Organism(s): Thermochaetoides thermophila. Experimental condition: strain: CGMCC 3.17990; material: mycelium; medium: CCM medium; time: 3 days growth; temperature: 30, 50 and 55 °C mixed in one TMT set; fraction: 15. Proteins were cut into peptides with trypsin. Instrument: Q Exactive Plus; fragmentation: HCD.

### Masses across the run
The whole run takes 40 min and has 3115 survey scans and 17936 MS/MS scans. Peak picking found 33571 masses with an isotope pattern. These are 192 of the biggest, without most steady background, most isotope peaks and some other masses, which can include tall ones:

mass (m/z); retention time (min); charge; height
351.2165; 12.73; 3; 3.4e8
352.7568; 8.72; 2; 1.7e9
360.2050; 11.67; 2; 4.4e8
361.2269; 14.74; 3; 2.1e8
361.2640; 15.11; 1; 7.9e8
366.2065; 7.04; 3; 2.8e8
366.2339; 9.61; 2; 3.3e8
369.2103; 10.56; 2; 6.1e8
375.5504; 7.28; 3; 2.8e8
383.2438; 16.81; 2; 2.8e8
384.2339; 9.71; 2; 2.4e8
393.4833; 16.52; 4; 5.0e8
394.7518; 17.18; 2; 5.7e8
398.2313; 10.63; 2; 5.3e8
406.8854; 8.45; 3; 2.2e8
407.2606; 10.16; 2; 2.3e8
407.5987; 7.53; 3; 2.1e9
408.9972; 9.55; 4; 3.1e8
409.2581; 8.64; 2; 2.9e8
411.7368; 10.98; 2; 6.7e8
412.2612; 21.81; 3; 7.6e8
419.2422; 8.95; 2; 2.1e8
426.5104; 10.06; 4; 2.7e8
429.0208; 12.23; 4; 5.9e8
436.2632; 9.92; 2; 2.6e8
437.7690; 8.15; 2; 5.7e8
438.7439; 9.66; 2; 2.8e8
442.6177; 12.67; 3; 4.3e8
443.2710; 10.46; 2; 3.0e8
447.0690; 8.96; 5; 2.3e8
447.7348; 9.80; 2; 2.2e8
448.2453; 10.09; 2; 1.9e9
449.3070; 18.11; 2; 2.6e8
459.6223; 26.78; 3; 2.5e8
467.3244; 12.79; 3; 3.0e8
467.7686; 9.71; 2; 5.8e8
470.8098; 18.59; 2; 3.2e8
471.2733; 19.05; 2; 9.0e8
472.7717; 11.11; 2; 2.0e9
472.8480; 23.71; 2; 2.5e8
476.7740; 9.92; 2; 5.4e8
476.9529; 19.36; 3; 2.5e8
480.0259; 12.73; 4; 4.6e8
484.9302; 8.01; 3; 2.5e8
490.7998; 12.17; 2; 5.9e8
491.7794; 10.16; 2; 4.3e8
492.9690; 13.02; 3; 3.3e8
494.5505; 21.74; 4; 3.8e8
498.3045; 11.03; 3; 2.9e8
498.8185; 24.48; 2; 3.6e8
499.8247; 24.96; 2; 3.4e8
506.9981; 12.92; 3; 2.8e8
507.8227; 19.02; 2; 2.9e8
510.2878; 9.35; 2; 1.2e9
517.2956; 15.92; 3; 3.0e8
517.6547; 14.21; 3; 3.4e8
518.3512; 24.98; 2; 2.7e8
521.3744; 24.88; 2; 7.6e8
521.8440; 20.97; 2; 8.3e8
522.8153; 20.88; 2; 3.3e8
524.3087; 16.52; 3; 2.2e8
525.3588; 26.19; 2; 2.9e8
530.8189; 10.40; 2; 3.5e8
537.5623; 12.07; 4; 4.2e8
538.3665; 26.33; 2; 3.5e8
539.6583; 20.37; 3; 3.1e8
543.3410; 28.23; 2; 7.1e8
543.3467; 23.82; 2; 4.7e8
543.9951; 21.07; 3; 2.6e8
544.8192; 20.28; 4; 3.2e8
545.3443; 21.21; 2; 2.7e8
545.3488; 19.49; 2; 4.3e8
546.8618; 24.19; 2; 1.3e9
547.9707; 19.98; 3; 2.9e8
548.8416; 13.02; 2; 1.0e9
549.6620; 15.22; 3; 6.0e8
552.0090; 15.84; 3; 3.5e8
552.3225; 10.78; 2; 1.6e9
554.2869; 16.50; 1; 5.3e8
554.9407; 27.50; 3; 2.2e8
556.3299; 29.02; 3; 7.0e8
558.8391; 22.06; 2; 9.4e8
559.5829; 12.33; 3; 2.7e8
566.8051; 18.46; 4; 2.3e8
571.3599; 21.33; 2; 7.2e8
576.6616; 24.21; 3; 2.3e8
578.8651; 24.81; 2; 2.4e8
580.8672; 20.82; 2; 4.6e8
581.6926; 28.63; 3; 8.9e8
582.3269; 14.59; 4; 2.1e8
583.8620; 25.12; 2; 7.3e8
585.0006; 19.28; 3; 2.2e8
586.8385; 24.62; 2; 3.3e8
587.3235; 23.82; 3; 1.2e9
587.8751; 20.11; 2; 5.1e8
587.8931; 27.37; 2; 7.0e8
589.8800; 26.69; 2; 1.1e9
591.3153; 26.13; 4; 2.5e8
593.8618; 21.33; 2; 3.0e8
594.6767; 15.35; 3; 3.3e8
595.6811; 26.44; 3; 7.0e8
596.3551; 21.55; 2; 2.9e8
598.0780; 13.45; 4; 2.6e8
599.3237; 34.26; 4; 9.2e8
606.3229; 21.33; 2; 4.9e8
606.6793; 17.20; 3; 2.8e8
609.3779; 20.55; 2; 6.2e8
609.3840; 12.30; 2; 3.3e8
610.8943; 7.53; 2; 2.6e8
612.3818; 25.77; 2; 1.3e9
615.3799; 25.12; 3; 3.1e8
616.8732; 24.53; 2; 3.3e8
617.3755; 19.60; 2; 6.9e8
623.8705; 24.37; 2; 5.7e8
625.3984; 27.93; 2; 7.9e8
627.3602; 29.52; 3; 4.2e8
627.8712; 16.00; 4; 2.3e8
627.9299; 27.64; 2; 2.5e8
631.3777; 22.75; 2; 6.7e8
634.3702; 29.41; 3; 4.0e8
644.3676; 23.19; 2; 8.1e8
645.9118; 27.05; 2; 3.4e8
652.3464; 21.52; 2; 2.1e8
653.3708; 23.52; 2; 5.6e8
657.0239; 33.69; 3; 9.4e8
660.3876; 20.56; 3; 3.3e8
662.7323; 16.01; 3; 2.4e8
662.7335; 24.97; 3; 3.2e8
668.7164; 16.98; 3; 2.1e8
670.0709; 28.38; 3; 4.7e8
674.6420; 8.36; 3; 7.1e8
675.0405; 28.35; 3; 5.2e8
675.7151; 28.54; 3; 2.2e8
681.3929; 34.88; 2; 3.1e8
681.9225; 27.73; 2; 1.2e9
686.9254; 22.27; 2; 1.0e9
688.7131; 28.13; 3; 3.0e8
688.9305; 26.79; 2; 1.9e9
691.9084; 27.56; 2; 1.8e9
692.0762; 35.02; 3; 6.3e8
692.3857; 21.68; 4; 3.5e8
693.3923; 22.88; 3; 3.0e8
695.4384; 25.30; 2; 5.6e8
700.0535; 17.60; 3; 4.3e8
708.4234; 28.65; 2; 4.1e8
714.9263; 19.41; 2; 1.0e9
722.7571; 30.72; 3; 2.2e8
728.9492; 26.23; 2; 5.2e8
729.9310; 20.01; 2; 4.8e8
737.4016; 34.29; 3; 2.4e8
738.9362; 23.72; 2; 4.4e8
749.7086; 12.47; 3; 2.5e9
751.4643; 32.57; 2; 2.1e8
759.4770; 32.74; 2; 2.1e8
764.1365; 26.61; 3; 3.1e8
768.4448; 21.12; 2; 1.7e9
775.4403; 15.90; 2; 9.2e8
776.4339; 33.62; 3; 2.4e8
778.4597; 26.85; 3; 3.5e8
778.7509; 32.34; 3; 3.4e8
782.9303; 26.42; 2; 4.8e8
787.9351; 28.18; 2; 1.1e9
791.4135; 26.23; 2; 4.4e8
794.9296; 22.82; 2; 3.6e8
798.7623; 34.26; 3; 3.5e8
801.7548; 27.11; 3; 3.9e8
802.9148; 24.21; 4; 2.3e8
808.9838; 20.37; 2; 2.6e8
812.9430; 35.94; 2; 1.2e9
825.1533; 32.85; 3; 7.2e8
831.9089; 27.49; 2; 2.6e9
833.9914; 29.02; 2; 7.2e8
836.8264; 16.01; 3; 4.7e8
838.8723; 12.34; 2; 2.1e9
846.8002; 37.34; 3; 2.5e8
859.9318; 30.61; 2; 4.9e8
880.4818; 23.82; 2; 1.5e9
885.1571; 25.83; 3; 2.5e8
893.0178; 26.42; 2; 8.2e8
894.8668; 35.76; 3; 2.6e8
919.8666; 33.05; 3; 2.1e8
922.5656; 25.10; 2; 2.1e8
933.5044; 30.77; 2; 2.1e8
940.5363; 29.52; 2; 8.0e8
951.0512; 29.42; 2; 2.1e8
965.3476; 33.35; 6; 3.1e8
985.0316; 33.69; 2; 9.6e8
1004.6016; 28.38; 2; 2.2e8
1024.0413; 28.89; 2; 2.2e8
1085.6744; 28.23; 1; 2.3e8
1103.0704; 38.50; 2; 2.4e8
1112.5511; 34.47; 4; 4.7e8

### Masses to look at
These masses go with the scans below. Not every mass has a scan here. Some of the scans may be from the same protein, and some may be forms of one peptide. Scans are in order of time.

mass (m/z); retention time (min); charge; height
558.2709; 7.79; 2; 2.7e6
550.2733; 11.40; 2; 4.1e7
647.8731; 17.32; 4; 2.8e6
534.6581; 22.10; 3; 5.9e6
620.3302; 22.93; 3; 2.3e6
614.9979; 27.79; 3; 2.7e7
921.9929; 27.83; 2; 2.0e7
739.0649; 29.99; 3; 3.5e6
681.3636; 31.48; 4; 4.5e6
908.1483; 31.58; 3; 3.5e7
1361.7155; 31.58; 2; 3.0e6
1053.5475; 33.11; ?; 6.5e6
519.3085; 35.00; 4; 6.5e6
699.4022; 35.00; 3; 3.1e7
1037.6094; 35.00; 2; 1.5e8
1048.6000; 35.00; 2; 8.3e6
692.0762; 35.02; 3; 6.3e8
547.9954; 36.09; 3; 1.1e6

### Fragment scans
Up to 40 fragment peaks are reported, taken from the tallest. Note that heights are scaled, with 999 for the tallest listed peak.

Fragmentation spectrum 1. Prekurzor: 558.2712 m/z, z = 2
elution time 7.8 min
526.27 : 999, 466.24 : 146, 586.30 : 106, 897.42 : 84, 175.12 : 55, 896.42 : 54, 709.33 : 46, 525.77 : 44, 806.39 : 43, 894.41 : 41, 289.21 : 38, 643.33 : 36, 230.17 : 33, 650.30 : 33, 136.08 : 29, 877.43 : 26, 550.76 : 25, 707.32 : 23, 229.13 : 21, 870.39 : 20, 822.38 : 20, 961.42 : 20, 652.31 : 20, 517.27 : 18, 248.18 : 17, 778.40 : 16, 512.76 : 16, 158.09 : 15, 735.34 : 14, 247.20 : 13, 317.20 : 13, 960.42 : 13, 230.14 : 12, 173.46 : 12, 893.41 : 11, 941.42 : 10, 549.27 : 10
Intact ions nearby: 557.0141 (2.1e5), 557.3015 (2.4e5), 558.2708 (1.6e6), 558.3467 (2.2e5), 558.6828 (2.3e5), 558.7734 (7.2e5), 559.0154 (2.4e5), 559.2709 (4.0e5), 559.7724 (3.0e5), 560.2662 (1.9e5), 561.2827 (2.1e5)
Match: [TMT6plex]-SM[Oxidation]ADGYAR
Match confidence: very high
Peak identities: {"175.12": "y1+", "466.24": "y4+", "652.31": "y6+", "317.20": "b1+", "650.30": "b4+", "707.32": "b5+", "870.39": "b6+", "941.42": "b7+", "158.09": "y1-NH3+", "229.13": "y2-NH3+", "735.34": "y7-CH4SO+", "517.27": "b3-H2O+", "586.30": "b4-CH4SO+", "643.33": "b5-CH4SO+", "806.39": "b6-CH4SO+", "877.43": "b7-CH4SO+", "289.21": "a1+", "526.27": "precursor-CH4SO++", "549.27": "precursor-H2O++", "136.08": "immonium Y", "230.17": "whole tag"}

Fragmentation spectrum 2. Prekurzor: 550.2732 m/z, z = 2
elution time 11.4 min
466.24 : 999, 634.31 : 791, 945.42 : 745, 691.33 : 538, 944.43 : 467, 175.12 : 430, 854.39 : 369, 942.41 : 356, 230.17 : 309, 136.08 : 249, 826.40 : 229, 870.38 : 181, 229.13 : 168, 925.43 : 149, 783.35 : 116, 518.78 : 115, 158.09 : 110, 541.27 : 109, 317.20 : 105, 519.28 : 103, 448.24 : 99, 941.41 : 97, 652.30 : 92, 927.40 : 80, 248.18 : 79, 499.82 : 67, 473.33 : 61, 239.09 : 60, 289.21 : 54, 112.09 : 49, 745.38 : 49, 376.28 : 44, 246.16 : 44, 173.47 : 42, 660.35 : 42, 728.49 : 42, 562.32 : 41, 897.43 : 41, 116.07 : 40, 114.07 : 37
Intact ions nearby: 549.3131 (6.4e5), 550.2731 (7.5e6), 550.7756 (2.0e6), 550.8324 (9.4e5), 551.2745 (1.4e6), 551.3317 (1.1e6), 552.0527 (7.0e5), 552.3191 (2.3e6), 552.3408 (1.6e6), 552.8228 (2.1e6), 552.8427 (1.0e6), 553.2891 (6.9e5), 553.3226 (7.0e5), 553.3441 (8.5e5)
Against scan 1, the neutral mass is about 16.00 Da lighter. Recurring here: scan 1's b1+, y1+, y4+ and y6+. Shifted by that mass: scan 1's b4+ to 634.31, b5+ to 691.33, b6+ to 854.39, b7+ to 925.43.
Match: [TMT6plex]-SMADGYAR
Match confidence: very high
Peak identities: {"175.12": "y1+", "246.16": "y2+", "466.24": "y4+", "652.30": "y6+", "783.35": "y7+", "317.20": "b1+", "448.24": "b2+", "519.28": "b3+", "634.31": "b4+", "691.33": "b5+", "854.39": "b6+", "925.43": "b7+", "158.09": "y1-NH3+", "229.13": "y2-NH3+", "289.21": "a1+", "826.40": "a6+", "897.43": "a7+", "541.27": "precursor-H2O++", "112.09": "immonium R-NH3", "136.08": "immonium Y", "230.17": "whole tag"}

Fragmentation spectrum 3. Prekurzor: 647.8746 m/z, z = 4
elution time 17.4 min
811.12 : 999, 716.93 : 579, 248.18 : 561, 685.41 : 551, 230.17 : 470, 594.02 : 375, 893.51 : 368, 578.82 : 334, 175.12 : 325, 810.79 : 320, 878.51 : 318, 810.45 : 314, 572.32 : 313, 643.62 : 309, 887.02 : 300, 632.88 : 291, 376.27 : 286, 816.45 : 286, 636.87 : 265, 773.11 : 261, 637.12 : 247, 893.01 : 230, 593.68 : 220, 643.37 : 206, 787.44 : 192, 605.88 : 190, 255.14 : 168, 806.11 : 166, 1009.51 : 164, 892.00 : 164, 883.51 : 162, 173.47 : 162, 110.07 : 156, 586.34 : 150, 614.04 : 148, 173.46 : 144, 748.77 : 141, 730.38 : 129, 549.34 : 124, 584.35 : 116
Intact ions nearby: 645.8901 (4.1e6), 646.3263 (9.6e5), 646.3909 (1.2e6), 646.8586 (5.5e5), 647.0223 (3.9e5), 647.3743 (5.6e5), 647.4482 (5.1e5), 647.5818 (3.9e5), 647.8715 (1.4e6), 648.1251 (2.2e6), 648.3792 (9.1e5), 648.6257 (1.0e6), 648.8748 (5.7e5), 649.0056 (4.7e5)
Match: [TMT6plex]-DLNLMPSRPAPK[TMT6plex]PPTATAPR
Match confidence: very high
Peak identities: {"175.12": "y1+", "810.45": "y8+", "584.35": "y9++", "632.88": "y10++", "716.93": "y12++", "887.02": "y15++", "748.77": "y19+++", "572.32": "b3+", "685.41": "b4+", "816.45": "b5+", "578.82": "b8++", "593.68": "b12+++", "773.11": "b18+++", "255.14": "y2-NH3+", "878.51": "y15-NH3++", "643.37": "precursor-H2O++++", "643.62": "precursor-NH3++++", "230.17": "whole tag", "594.02": "b12+++ M+1"}

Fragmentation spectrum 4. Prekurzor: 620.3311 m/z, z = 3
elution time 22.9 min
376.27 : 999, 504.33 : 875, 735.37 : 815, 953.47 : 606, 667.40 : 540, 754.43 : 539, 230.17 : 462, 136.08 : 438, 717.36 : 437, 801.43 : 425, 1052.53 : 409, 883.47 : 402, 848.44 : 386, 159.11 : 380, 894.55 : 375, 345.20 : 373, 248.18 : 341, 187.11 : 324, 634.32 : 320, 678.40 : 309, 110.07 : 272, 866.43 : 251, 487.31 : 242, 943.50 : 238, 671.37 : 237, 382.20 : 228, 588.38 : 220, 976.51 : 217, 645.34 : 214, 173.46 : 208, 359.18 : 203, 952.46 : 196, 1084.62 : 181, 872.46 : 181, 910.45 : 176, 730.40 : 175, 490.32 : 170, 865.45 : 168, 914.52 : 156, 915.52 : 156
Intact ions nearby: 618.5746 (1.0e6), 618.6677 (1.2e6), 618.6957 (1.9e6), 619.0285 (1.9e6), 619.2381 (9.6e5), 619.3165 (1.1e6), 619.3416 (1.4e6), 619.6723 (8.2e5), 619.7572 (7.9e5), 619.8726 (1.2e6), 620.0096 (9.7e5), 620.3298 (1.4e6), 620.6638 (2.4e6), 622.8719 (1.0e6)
Match: [TMT6plex]-M[Oxidation]WATLQESYQK[TMT6plex]
Match confidence: very high
Peak identities: {"376.27": "y1+", "504.33": "y2+", "667.40": "y3+", "754.43": "y4+", "883.47": "y5+", "634.32": "b3+", "735.37": "b4+", "976.51": "b6+", "487.31": "y2-NH3+", "671.37": "b4-CH4SO+", "717.36": "b4-H2O+", "136.08": "immonium Y", "230.17": "whole tag"}

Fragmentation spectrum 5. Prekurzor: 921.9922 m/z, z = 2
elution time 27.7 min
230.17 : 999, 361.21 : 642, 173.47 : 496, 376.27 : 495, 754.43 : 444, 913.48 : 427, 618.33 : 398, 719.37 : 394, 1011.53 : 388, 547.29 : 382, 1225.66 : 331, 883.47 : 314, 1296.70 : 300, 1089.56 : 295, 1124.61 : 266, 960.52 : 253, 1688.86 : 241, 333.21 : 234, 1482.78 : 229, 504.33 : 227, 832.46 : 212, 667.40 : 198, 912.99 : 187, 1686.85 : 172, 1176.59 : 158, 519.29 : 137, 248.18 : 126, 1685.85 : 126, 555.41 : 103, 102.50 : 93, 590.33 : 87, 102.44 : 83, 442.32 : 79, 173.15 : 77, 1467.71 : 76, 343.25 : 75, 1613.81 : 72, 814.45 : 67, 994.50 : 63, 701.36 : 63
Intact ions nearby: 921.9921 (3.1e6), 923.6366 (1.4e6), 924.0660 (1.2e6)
Relative to scan 4, this peptide measures about 16.00 Da lighter. The peaks in common include scan 4's y1+, y2+, y3+, y4+ and y5+. Moved by the same mass: scan 4's b3+ to 618.33, b4+ to 719.37, b6+ to 960.52.
Match: [TMT6plex]-MWATLQESYQK[TMT6plex]
Match confidence: very high
Peak identities: {"376.27": "y1+", "504.33": "y2+", "667.40": "y3+", "754.43": "y4+", "883.47": "y5+", "1011.53": "y6+", "1124.61": "y7+", "1225.66": "y8+", "1296.70": "y9+", "1482.78": "y10+", "361.21": "b1+", "547.29": "b2+", "618.33": "b3+", "719.37": "b4+", "832.46": "b5+", "960.52": "b6+", "1089.56": "b7+", "1176.59": "b8+", "1467.71": "b10+", "994.50": "y6-NH3+", "701.36": "b4-H2O+", "814.45": "b5-H2O+", "333.21": "a1+", "519.29": "a2+", "590.33": "a3+", "912.99": "precursor-H2O++", "913.48": "precursor-NH3++", "230.17": "whole tag"}

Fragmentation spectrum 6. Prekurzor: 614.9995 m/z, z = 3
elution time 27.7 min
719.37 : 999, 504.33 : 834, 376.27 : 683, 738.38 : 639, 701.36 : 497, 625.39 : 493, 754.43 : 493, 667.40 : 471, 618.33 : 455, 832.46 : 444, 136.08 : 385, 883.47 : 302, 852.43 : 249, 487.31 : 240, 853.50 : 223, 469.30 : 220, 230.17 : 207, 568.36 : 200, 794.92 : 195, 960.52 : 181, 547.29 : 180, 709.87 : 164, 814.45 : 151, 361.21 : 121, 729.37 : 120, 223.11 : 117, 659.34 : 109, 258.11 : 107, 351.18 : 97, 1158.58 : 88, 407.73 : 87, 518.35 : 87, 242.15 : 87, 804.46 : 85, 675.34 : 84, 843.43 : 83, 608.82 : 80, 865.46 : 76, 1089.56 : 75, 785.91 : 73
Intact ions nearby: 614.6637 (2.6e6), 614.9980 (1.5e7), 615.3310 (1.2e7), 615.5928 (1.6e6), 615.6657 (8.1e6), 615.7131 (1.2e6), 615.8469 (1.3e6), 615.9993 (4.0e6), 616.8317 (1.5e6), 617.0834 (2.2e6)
Same neutral mass as scan 5, at another charge and at about the same time. Recurring here: that scan's b5+, b6+, b7+, y1+, y2+, y3+, y4+ and y5+.
Match: [TMT6plex]-MWATLQESYQK[TMT6plex]
Match confidence: very high
Peak identities: {"376.27": "y1+", "504.33": "y2+", "667.40": "y3+", "754.43": "y4+", "883.47": "y5+", "361.21": "b1+", "547.29": "b2+", "618.33": "b3+", "719.37": "b4+", "832.46": "b5+", "960.52": "b6+", "1089.56": "b7+", "487.31": "y2-NH3+", "865.46": "y5-H2O+", "701.36": "b4-H2O+", "814.45": "b5-H2O+", "1158.58": "b8-H2O+", "804.46": "a5+", "242.15": "int LQ", "258.11": "int QE", "136.08": "immonium Y", "230.17": "whole tag"}

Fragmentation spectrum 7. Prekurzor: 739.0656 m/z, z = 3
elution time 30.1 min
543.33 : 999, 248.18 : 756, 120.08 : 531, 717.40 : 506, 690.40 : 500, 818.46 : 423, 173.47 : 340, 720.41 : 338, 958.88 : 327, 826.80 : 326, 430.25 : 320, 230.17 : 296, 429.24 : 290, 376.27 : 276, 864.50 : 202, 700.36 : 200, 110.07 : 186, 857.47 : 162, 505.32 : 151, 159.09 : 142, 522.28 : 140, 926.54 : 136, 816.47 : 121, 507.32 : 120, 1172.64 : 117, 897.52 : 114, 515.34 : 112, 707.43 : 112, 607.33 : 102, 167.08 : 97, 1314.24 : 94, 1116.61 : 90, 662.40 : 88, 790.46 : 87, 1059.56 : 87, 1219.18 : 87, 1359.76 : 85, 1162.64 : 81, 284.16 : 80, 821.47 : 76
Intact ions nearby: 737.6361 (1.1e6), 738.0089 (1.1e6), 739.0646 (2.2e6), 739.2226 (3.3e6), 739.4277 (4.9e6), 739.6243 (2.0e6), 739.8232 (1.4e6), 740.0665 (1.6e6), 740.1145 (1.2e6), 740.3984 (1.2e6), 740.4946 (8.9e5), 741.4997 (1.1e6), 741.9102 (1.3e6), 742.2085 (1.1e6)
Match: [TMT6plex]-TEFIHWIQDVPDQ[Deamidated]K[TMT6plex]
Match confidence: very high
Peak identities: {"376.27": "y1+", "505.32": "y2+", "717.40": "y4+", "816.47": "y5+", "1059.56": "y7+", "1172.64": "y8+", "607.33": "b3+", "720.41": "b4+", "857.47": "b5+", "429.24": "b5++", "522.28": "b6++", "700.36": "b9++", "110.07": "immonium H", "120.08": "immonium F", "159.09": "immonium W", "230.17": "whole tag"}

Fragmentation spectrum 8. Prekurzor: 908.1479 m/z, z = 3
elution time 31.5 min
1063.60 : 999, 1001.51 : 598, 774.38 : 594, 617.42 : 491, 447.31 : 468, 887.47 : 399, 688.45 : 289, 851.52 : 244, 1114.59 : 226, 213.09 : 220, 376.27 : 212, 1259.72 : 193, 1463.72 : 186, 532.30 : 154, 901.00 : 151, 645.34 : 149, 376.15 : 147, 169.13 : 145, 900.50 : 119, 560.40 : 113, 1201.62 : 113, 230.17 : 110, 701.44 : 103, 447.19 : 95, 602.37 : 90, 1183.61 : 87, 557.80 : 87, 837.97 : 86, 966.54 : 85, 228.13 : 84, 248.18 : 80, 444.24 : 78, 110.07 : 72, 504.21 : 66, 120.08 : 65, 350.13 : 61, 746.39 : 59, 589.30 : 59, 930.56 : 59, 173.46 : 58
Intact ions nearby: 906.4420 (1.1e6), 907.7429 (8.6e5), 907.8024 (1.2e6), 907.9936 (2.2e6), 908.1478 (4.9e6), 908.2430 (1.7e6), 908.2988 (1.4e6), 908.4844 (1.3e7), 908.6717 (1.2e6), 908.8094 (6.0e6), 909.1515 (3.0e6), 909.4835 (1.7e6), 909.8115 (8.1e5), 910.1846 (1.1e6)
Match: [TMT6plex]-ATNEEINISFDPVPDYAGIAK[TMT6plex]
Match confidence: very high
Peak identities: {"376.27": "y1+", "447.31": "y2+", "560.40": "y3+", "617.42": "y4+", "688.45": "y5+", "851.52": "y6+", "966.54": "y7+", "1063.60": "y8+", "532.30": "y8++", "1259.72": "y10+", "645.34": "b4+", "774.38": "b5+", "887.47": "b6+", "1001.51": "b7+", "1114.59": "b8+", "1201.62": "b9+", "1463.72": "b11+", "1183.61": "b9-H2O+", "746.39": "a5+", "213.09": "int DP", "228.13": "int IN", "350.13": "int SFD", "376.15": "int PDY", "447.19": "int SFDP", "504.21": "int PDYAG", "120.08": "immonium F", "230.17": "whole tag"}

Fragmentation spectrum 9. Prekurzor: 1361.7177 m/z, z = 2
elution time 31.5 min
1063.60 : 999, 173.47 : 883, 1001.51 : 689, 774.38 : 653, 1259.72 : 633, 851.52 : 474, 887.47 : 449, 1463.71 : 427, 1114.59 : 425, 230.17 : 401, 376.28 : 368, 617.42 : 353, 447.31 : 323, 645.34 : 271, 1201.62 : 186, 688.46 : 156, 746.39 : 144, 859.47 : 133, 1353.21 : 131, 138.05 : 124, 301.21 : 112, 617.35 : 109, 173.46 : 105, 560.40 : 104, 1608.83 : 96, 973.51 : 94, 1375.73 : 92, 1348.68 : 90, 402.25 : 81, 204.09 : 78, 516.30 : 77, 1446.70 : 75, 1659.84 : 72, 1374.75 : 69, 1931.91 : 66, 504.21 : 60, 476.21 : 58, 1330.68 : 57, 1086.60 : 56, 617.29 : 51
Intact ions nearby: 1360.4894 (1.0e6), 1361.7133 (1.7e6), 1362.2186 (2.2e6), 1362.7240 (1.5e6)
Same neutral mass as scan 8, at another charge and at about the same time. The peaks in common include scan 8's y1+, y2+, y3+, y4+, y5+, y6+, y8+ and y10+.
Match: [TMT6plex]-ATNEEINISFDPVPDYAGIAK[TMT6plex]
Match confidence: very high
Peak identities: {"376.28": "y1+", "447.31": "y2+", "560.40": "y3+", "617.42": "y4+", "688.46": "y5+", "851.52": "y6+", "1063.60": "y8+", "1259.72": "y10+", "1374.75": "y11+", "1608.83": "y13+", "301.21": "b1+", "402.25": "b2+", "516.30": "b3+", "645.34": "b4+", "774.38": "b5+", "887.47": "b6+", "1001.51": "b7+", "1114.59": "b8+", "1201.62": "b9+", "1348.68": "b10+", "1463.71": "b11+", "1659.84": "b13+", "1330.68": "b10-H2O+", "1446.70": "b11-NH3+", "617.35": "a4+", "746.39": "a5+", "859.47": "a6+", "973.51": "a7+", "1086.60": "a8+", "1353.21": "precursor-NH3++", "504.21": "int PDYAG", "617.29": "int PDYAGI", "230.17": "whole tag"}

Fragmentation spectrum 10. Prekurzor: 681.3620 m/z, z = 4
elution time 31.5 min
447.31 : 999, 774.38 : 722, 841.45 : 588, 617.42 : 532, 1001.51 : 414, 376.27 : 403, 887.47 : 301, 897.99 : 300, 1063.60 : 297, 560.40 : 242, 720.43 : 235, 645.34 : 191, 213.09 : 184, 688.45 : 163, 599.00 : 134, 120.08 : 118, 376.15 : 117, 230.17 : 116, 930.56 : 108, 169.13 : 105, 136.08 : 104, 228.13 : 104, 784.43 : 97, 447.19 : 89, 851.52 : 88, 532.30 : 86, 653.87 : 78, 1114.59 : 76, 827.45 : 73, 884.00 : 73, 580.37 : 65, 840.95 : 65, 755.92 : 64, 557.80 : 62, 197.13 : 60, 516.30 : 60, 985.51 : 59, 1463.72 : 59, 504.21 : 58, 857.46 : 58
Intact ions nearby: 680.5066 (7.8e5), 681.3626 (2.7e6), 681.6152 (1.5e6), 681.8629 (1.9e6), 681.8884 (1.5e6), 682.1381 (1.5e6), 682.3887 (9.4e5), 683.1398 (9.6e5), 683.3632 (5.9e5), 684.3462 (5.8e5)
Same neutral mass as scan 9, in a different charge state and at about the same time. Shared peaks include that scan's b11+, y1+, y2+, y3+, y4+, y5+, y6+ and y8+.
Match: [TMT6plex]-ATNEEINISFDPVPDYAGIAK[TMT6plex]
Match confidence: very high
Peak identities: {"376.27": "y1+", "447.31": "y2+", "560.40": "y3+", "617.42": "y4+", "688.45": "y5+", "851.52": "y6+", "1063.60": "y8+", "532.30": "y8++", "516.30": "b3+", "645.34": "b4+", "774.38": "b5+", "887.47": "b6+", "1001.51": "b7+", "1114.59": "b8+", "1463.72": "b11+", "169.13": "int PV-CO", "197.13": "int PV", "213.09": "int DP", "228.13": "int IN", "376.15": "int PDY", "447.19": "int SFDP", "504.21": "int PDYAG", "120.08": "immonium F", "136.08": "immonium Y", "230.17": "whole tag"}

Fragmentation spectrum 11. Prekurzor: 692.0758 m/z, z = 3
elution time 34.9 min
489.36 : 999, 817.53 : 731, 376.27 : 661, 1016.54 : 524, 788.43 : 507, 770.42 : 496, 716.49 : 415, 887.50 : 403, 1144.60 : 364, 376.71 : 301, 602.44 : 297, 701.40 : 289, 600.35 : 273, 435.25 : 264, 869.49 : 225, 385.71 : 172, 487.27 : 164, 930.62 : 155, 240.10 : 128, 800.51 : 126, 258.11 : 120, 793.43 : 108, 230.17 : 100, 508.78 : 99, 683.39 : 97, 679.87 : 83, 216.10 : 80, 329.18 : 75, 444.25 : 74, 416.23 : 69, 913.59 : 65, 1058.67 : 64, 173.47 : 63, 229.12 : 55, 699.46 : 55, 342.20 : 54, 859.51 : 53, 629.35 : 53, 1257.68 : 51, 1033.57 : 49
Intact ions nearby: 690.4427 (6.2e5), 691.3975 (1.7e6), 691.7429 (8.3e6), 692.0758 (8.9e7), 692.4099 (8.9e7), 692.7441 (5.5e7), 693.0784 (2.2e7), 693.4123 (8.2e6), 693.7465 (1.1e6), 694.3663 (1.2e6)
Match: [TMT6plex]-ADALTSVEQITNLLK[TMT6plex]
Match confidence: very high
Peak identities: {"376.27": "y1+", "489.36": "y2+", "602.44": "y3+", "716.49": "y4+", "817.53": "y5+", "930.62": "y6+", "1058.67": "y7+", "416.23": "b2+", "487.27": "b3+", "600.35": "b4+", "701.40": "b5+", "788.43": "b6+", "887.50": "b7+", "1016.54": "b8+", "1144.60": "b9+", "1257.68": "b10+", "699.46": "y4-NH3+", "800.51": "y5-NH3+", "913.59": "y6-NH3+", "683.39": "b5-H2O+", "770.42": "b6-H2O+", "869.49": "b7-H2O+", "859.51": "a7+", "216.10": "int TN", "229.12": "int VE", "240.10": "int EQ-H2O", "258.11": "int EQ", "329.18": "int ITN", "230.17": "whole tag"}

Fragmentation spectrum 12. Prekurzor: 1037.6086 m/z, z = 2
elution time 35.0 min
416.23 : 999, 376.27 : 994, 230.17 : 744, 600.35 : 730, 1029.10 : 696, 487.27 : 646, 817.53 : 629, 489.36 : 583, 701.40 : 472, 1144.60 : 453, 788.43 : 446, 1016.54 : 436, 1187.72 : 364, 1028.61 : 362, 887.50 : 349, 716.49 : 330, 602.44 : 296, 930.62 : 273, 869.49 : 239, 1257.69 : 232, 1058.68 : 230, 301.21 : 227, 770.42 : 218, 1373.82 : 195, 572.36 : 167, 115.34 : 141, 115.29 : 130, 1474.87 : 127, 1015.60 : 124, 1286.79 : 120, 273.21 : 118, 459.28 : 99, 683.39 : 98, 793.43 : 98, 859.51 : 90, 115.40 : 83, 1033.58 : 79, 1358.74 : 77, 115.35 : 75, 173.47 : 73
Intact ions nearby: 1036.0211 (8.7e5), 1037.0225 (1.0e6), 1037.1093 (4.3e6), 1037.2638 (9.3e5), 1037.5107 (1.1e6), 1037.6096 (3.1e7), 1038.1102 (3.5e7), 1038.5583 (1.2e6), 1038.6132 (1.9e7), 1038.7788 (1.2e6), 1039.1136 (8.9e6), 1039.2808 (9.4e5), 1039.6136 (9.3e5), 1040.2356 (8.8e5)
Same neutral mass as scan 11, in a different charge state and at about the same time. The peaks in common include that scan's b10+, y1+, y2+, y3+, y4+, y5+, y6+ and y7+.
Match: [TMT6plex]-ADALTSVEQITNLLK[TMT6plex]
Match confidence: very high
Peak identities: {"376.27": "y1+", "489.36": "y2+", "602.44": "y3+", "716.49": "y4+", "817.53": "y5+", "930.62": "y6+", "1058.68": "y7+", "1187.72": "y8+", "1286.79": "y9+", "1373.82": "y10+", "1474.87": "y11+", "301.21": "b1+", "416.23": "b2+", "487.27": "b3+", "600.35": "b4+", "701.40": "b5+", "788.43": "b6+", "887.50": "b7+", "1016.54": "b8+", "1144.60": "b9+", "1257.69": "b10+", "1358.74": "b11+", "683.39": "b5-H2O+", "770.42": "b6-H2O+", "869.49": "b7-H2O+", "273.21": "a1+", "459.28": "a3+", "572.36": "a4+", "859.51": "a7+", "1028.61": "precursor-H2O++", "1029.10": "precursor-NH3++", "230.17": "whole tag"}

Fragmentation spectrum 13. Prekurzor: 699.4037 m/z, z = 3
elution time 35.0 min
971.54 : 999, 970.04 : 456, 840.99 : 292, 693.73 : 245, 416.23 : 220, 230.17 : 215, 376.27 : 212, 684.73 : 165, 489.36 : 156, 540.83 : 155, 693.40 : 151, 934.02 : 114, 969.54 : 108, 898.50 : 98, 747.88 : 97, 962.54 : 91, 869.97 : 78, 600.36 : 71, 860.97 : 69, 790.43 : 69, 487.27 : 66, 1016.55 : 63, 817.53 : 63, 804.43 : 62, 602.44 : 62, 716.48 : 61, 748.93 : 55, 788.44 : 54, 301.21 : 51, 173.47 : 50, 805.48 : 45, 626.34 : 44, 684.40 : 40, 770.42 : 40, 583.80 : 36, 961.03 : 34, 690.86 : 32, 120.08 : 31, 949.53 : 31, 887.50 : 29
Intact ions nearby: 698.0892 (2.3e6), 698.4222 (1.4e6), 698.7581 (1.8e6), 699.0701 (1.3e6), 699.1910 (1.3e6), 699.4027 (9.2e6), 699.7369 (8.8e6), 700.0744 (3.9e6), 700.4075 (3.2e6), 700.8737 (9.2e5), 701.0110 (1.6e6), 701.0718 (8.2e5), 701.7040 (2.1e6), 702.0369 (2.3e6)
Match: unassigned

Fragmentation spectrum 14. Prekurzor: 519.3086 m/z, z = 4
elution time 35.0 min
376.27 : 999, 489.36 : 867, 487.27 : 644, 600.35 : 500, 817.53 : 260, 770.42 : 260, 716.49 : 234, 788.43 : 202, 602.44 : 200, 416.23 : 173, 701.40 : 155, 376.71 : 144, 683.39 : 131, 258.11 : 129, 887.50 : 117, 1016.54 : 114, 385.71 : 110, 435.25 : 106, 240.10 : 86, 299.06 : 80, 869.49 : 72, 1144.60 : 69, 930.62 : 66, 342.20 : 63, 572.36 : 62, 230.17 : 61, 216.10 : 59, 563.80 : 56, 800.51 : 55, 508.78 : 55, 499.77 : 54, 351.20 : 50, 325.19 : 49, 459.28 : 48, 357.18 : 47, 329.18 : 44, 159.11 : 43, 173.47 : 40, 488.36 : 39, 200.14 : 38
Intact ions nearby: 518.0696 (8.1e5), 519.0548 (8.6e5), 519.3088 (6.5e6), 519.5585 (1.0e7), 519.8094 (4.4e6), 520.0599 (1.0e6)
The same neutral mass as scan 11, in a different charge state and at about the same time. The peaks in common include that scan's b8+, b9+, y1+, y2+, y3+, y4+, y5+ and y6+.
Match: [TMT6plex]-ADALTSVEQITNLLK[TMT6plex]
Match confidence: very high
Peak identities: {"376.27": "y1+", "489.36": "y2+", "602.44": "y3+", "716.49": "y4+", "817.53": "y5+", "930.62": "y6+", "416.23": "b2+", "487.27": "b3+", "600.35": "b4+", "701.40": "b5+", "788.43": "b6+", "887.50": "b7+", "1016.54": "b8+", "1144.60": "b9+", "800.51": "y5-NH3+", "683.39": "b5-H2O+", "770.42": "b6-H2O+", "869.49": "b7-H2O+", "459.28": "a3+", "572.36": "a4+", "216.10": "int TN", "240.10": "int EQ-H2O", "258.11": "int EQ", "329.18": "int ITN", "357.18": "int VEQ", "230.17": "whole tag"}

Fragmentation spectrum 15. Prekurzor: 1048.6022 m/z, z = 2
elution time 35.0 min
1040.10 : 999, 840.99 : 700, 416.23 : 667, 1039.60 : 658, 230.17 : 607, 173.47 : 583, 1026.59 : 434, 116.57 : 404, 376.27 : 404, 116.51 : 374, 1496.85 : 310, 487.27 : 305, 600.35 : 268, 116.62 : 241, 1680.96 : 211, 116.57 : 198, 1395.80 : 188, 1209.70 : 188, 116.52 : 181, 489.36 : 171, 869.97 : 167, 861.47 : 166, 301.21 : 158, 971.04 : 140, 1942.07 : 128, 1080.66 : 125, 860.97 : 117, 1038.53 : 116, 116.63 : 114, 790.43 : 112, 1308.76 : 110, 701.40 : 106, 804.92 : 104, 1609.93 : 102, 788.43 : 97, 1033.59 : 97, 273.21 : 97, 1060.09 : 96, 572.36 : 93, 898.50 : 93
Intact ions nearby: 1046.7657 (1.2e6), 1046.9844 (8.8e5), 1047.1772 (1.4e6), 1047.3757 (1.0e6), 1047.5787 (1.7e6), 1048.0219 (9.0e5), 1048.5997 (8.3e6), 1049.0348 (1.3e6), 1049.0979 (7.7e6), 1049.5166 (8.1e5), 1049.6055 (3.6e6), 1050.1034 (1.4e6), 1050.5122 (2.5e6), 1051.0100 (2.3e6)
Compared with scan 11, this peptide measures about 21.98 Da heavier. The peaks in common include scan 11's b2+, b3+, b4+, b5+, b6+, y1+ and y2+. Shifted by that mass: that scan's b8+ to 1038.53.
Match: [TMT6plex]-ADALTSVEQITNLLK[TMT6plex] and a sodium ion in place of a proton (+21.982 Da), position not fixed by the fragments
Match confidence: high
Peak identities: {"376.27": "y1+", "489.36": "y2+", "1209.70": "y8+", "1308.76": "y9+", "1395.80": "y10+", "1496.85": "y11+", "1609.93": "y12+", "1680.96": "y13+", "840.99": "y13++", "898.50": "y14++", "301.21": "b1+", "416.23": "b2+", "487.27": "b3+", "600.35": "b4+", "701.40": "b5+", "788.43": "b6+", "1038.53": "b8+", "273.21": "a1+", "572.36": "a4+", "1039.60": "precursor-H2O++", "230.17": "whole tag", "1040.10": "precursor-H2O++ M+1"}

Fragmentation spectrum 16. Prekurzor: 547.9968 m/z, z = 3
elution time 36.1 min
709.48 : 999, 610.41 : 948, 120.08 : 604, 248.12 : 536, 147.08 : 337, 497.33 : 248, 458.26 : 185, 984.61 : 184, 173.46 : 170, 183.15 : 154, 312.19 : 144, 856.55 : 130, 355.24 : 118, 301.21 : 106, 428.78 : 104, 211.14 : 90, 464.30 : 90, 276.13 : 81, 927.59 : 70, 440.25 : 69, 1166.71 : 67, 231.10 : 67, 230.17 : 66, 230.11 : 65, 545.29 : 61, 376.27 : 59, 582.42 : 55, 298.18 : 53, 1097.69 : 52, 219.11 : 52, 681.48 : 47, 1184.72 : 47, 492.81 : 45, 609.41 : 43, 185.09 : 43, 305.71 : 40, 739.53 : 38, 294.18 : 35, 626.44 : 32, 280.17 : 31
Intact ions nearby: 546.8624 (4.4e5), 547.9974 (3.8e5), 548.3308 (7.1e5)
Match: [TMT6plex]-APVLVFAGLSPITQ
Match confidence: very high
Peak identities: {"147.08": "y1+", "248.12": "y2+", "458.26": "y4+", "545.29": "y5+", "301.21": "b1+", "497.33": "b3+", "610.41": "b4+", "709.48": "b5+", "856.55": "b6+", "927.59": "b7+", "984.61": "b8+", "1097.69": "b9+", "1184.72": "b10+", "230.11": "y2-H2O+", "231.10": "y2-NH3+", "440.25": "y4-H2O+", "1166.71": "b10-H2O+", "582.42": "a4+", "681.48": "a5+", "183.15": "int PI-CO", "185.09": "int SP", "211.14": "int PI", "219.11": "int FA", "276.13": "int FAG", "280.17": "int LSP-H2O", "294.18": "int PIT-H2O", "298.18": "int LSP", "312.19": "int PIT", "120.08": "immonium F", "230.17": "whole tag"}

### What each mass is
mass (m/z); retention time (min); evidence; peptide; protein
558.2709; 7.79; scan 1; [TMT6plex]-SM[Oxidation]ADGYAR; Putative thiamin pyrophosphate binding protein (G0S3I7)
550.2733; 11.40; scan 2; [TMT6plex]-SMADGYAR; Putative thiamin pyrophosphate binding protein (G0S3I7)
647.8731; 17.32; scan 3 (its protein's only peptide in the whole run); [TMT6plex]-DLNLMPSRPAPK[TMT6plex]PPTATAPR; non-specific serine/threonine protein kinase (G0S907) (rests on one peptide)
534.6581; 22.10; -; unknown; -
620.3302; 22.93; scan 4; [TMT6plex]-M[Oxidation]WATLQESYQK[TMT6plex]; Putative thiamin pyrophosphate binding protein (G0S3I7)
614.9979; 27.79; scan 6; [TMT6plex]-MWATLQESYQK[TMT6plex]; Putative thiamin pyrophosphate binding protein (G0S3I7)
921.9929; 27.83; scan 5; [TMT6plex]-MWATLQESYQK[TMT6plex]; Putative thiamin pyrophosphate binding protein (G0S3I7)
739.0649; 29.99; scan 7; [TMT6plex]-TEFIHWIQDVPDQ[Deamidated]K[TMT6plex]; Putative thiamin pyrophosphate binding protein (G0S3I7)
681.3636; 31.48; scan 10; [TMT6plex]-ATNEEINISFDPVPDYAGIAK[TMT6plex]; Putative thiamin pyrophosphate binding protein (G0S3I7)
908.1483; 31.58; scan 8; [TMT6plex]-ATNEEINISFDPVPDYAGIAK[TMT6plex]; Putative thiamin pyrophosphate binding protein (G0S3I7)
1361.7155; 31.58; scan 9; [TMT6plex]-ATNEEINISFDPVPDYAGIAK[TMT6plex]; Putative thiamin pyrophosphate binding protein (G0S3I7)
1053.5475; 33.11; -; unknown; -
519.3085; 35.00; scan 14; [TMT6plex]-ADALTSVEQITNLLK[TMT6plex]; Putative thiamin pyrophosphate binding protein (G0S3I7)
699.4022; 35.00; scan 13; unknown; -
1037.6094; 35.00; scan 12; [TMT6plex]-ADALTSVEQITNLLK[TMT6plex]; Putative thiamin pyrophosphate binding protein (G0S3I7)
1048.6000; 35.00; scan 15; [TMT6plex]-ADALTSVEQITNLLK[TMT6plex] plus a sodium ion in place of a proton (+21.982 Da), site not determined; Putative thiamin pyrophosphate binding protein (G0S3I7)
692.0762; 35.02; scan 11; [TMT6plex]-ADALTSVEQITNLLK[TMT6plex]; Putative thiamin pyrophosphate binding protein (G0S3I7)
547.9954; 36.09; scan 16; [TMT6plex]-APVLVFAGLSPITQ; Putative thiamin pyrophosphate binding protein (G0S3I7)

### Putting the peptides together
- Scans 1, 2, 4, 5, 6, 7, 8, 9, 10, 11, 12, 14, 15 and 16: 6 peptides of Putative thiamin pyrophosphate binding protein (CTHT_0021400, G0S3I7, Chaetomium thermophilum). These scans cover residues 170-177, 208-221, 230-243, 440-454, 471-481 and 634-654 of its 699 residues.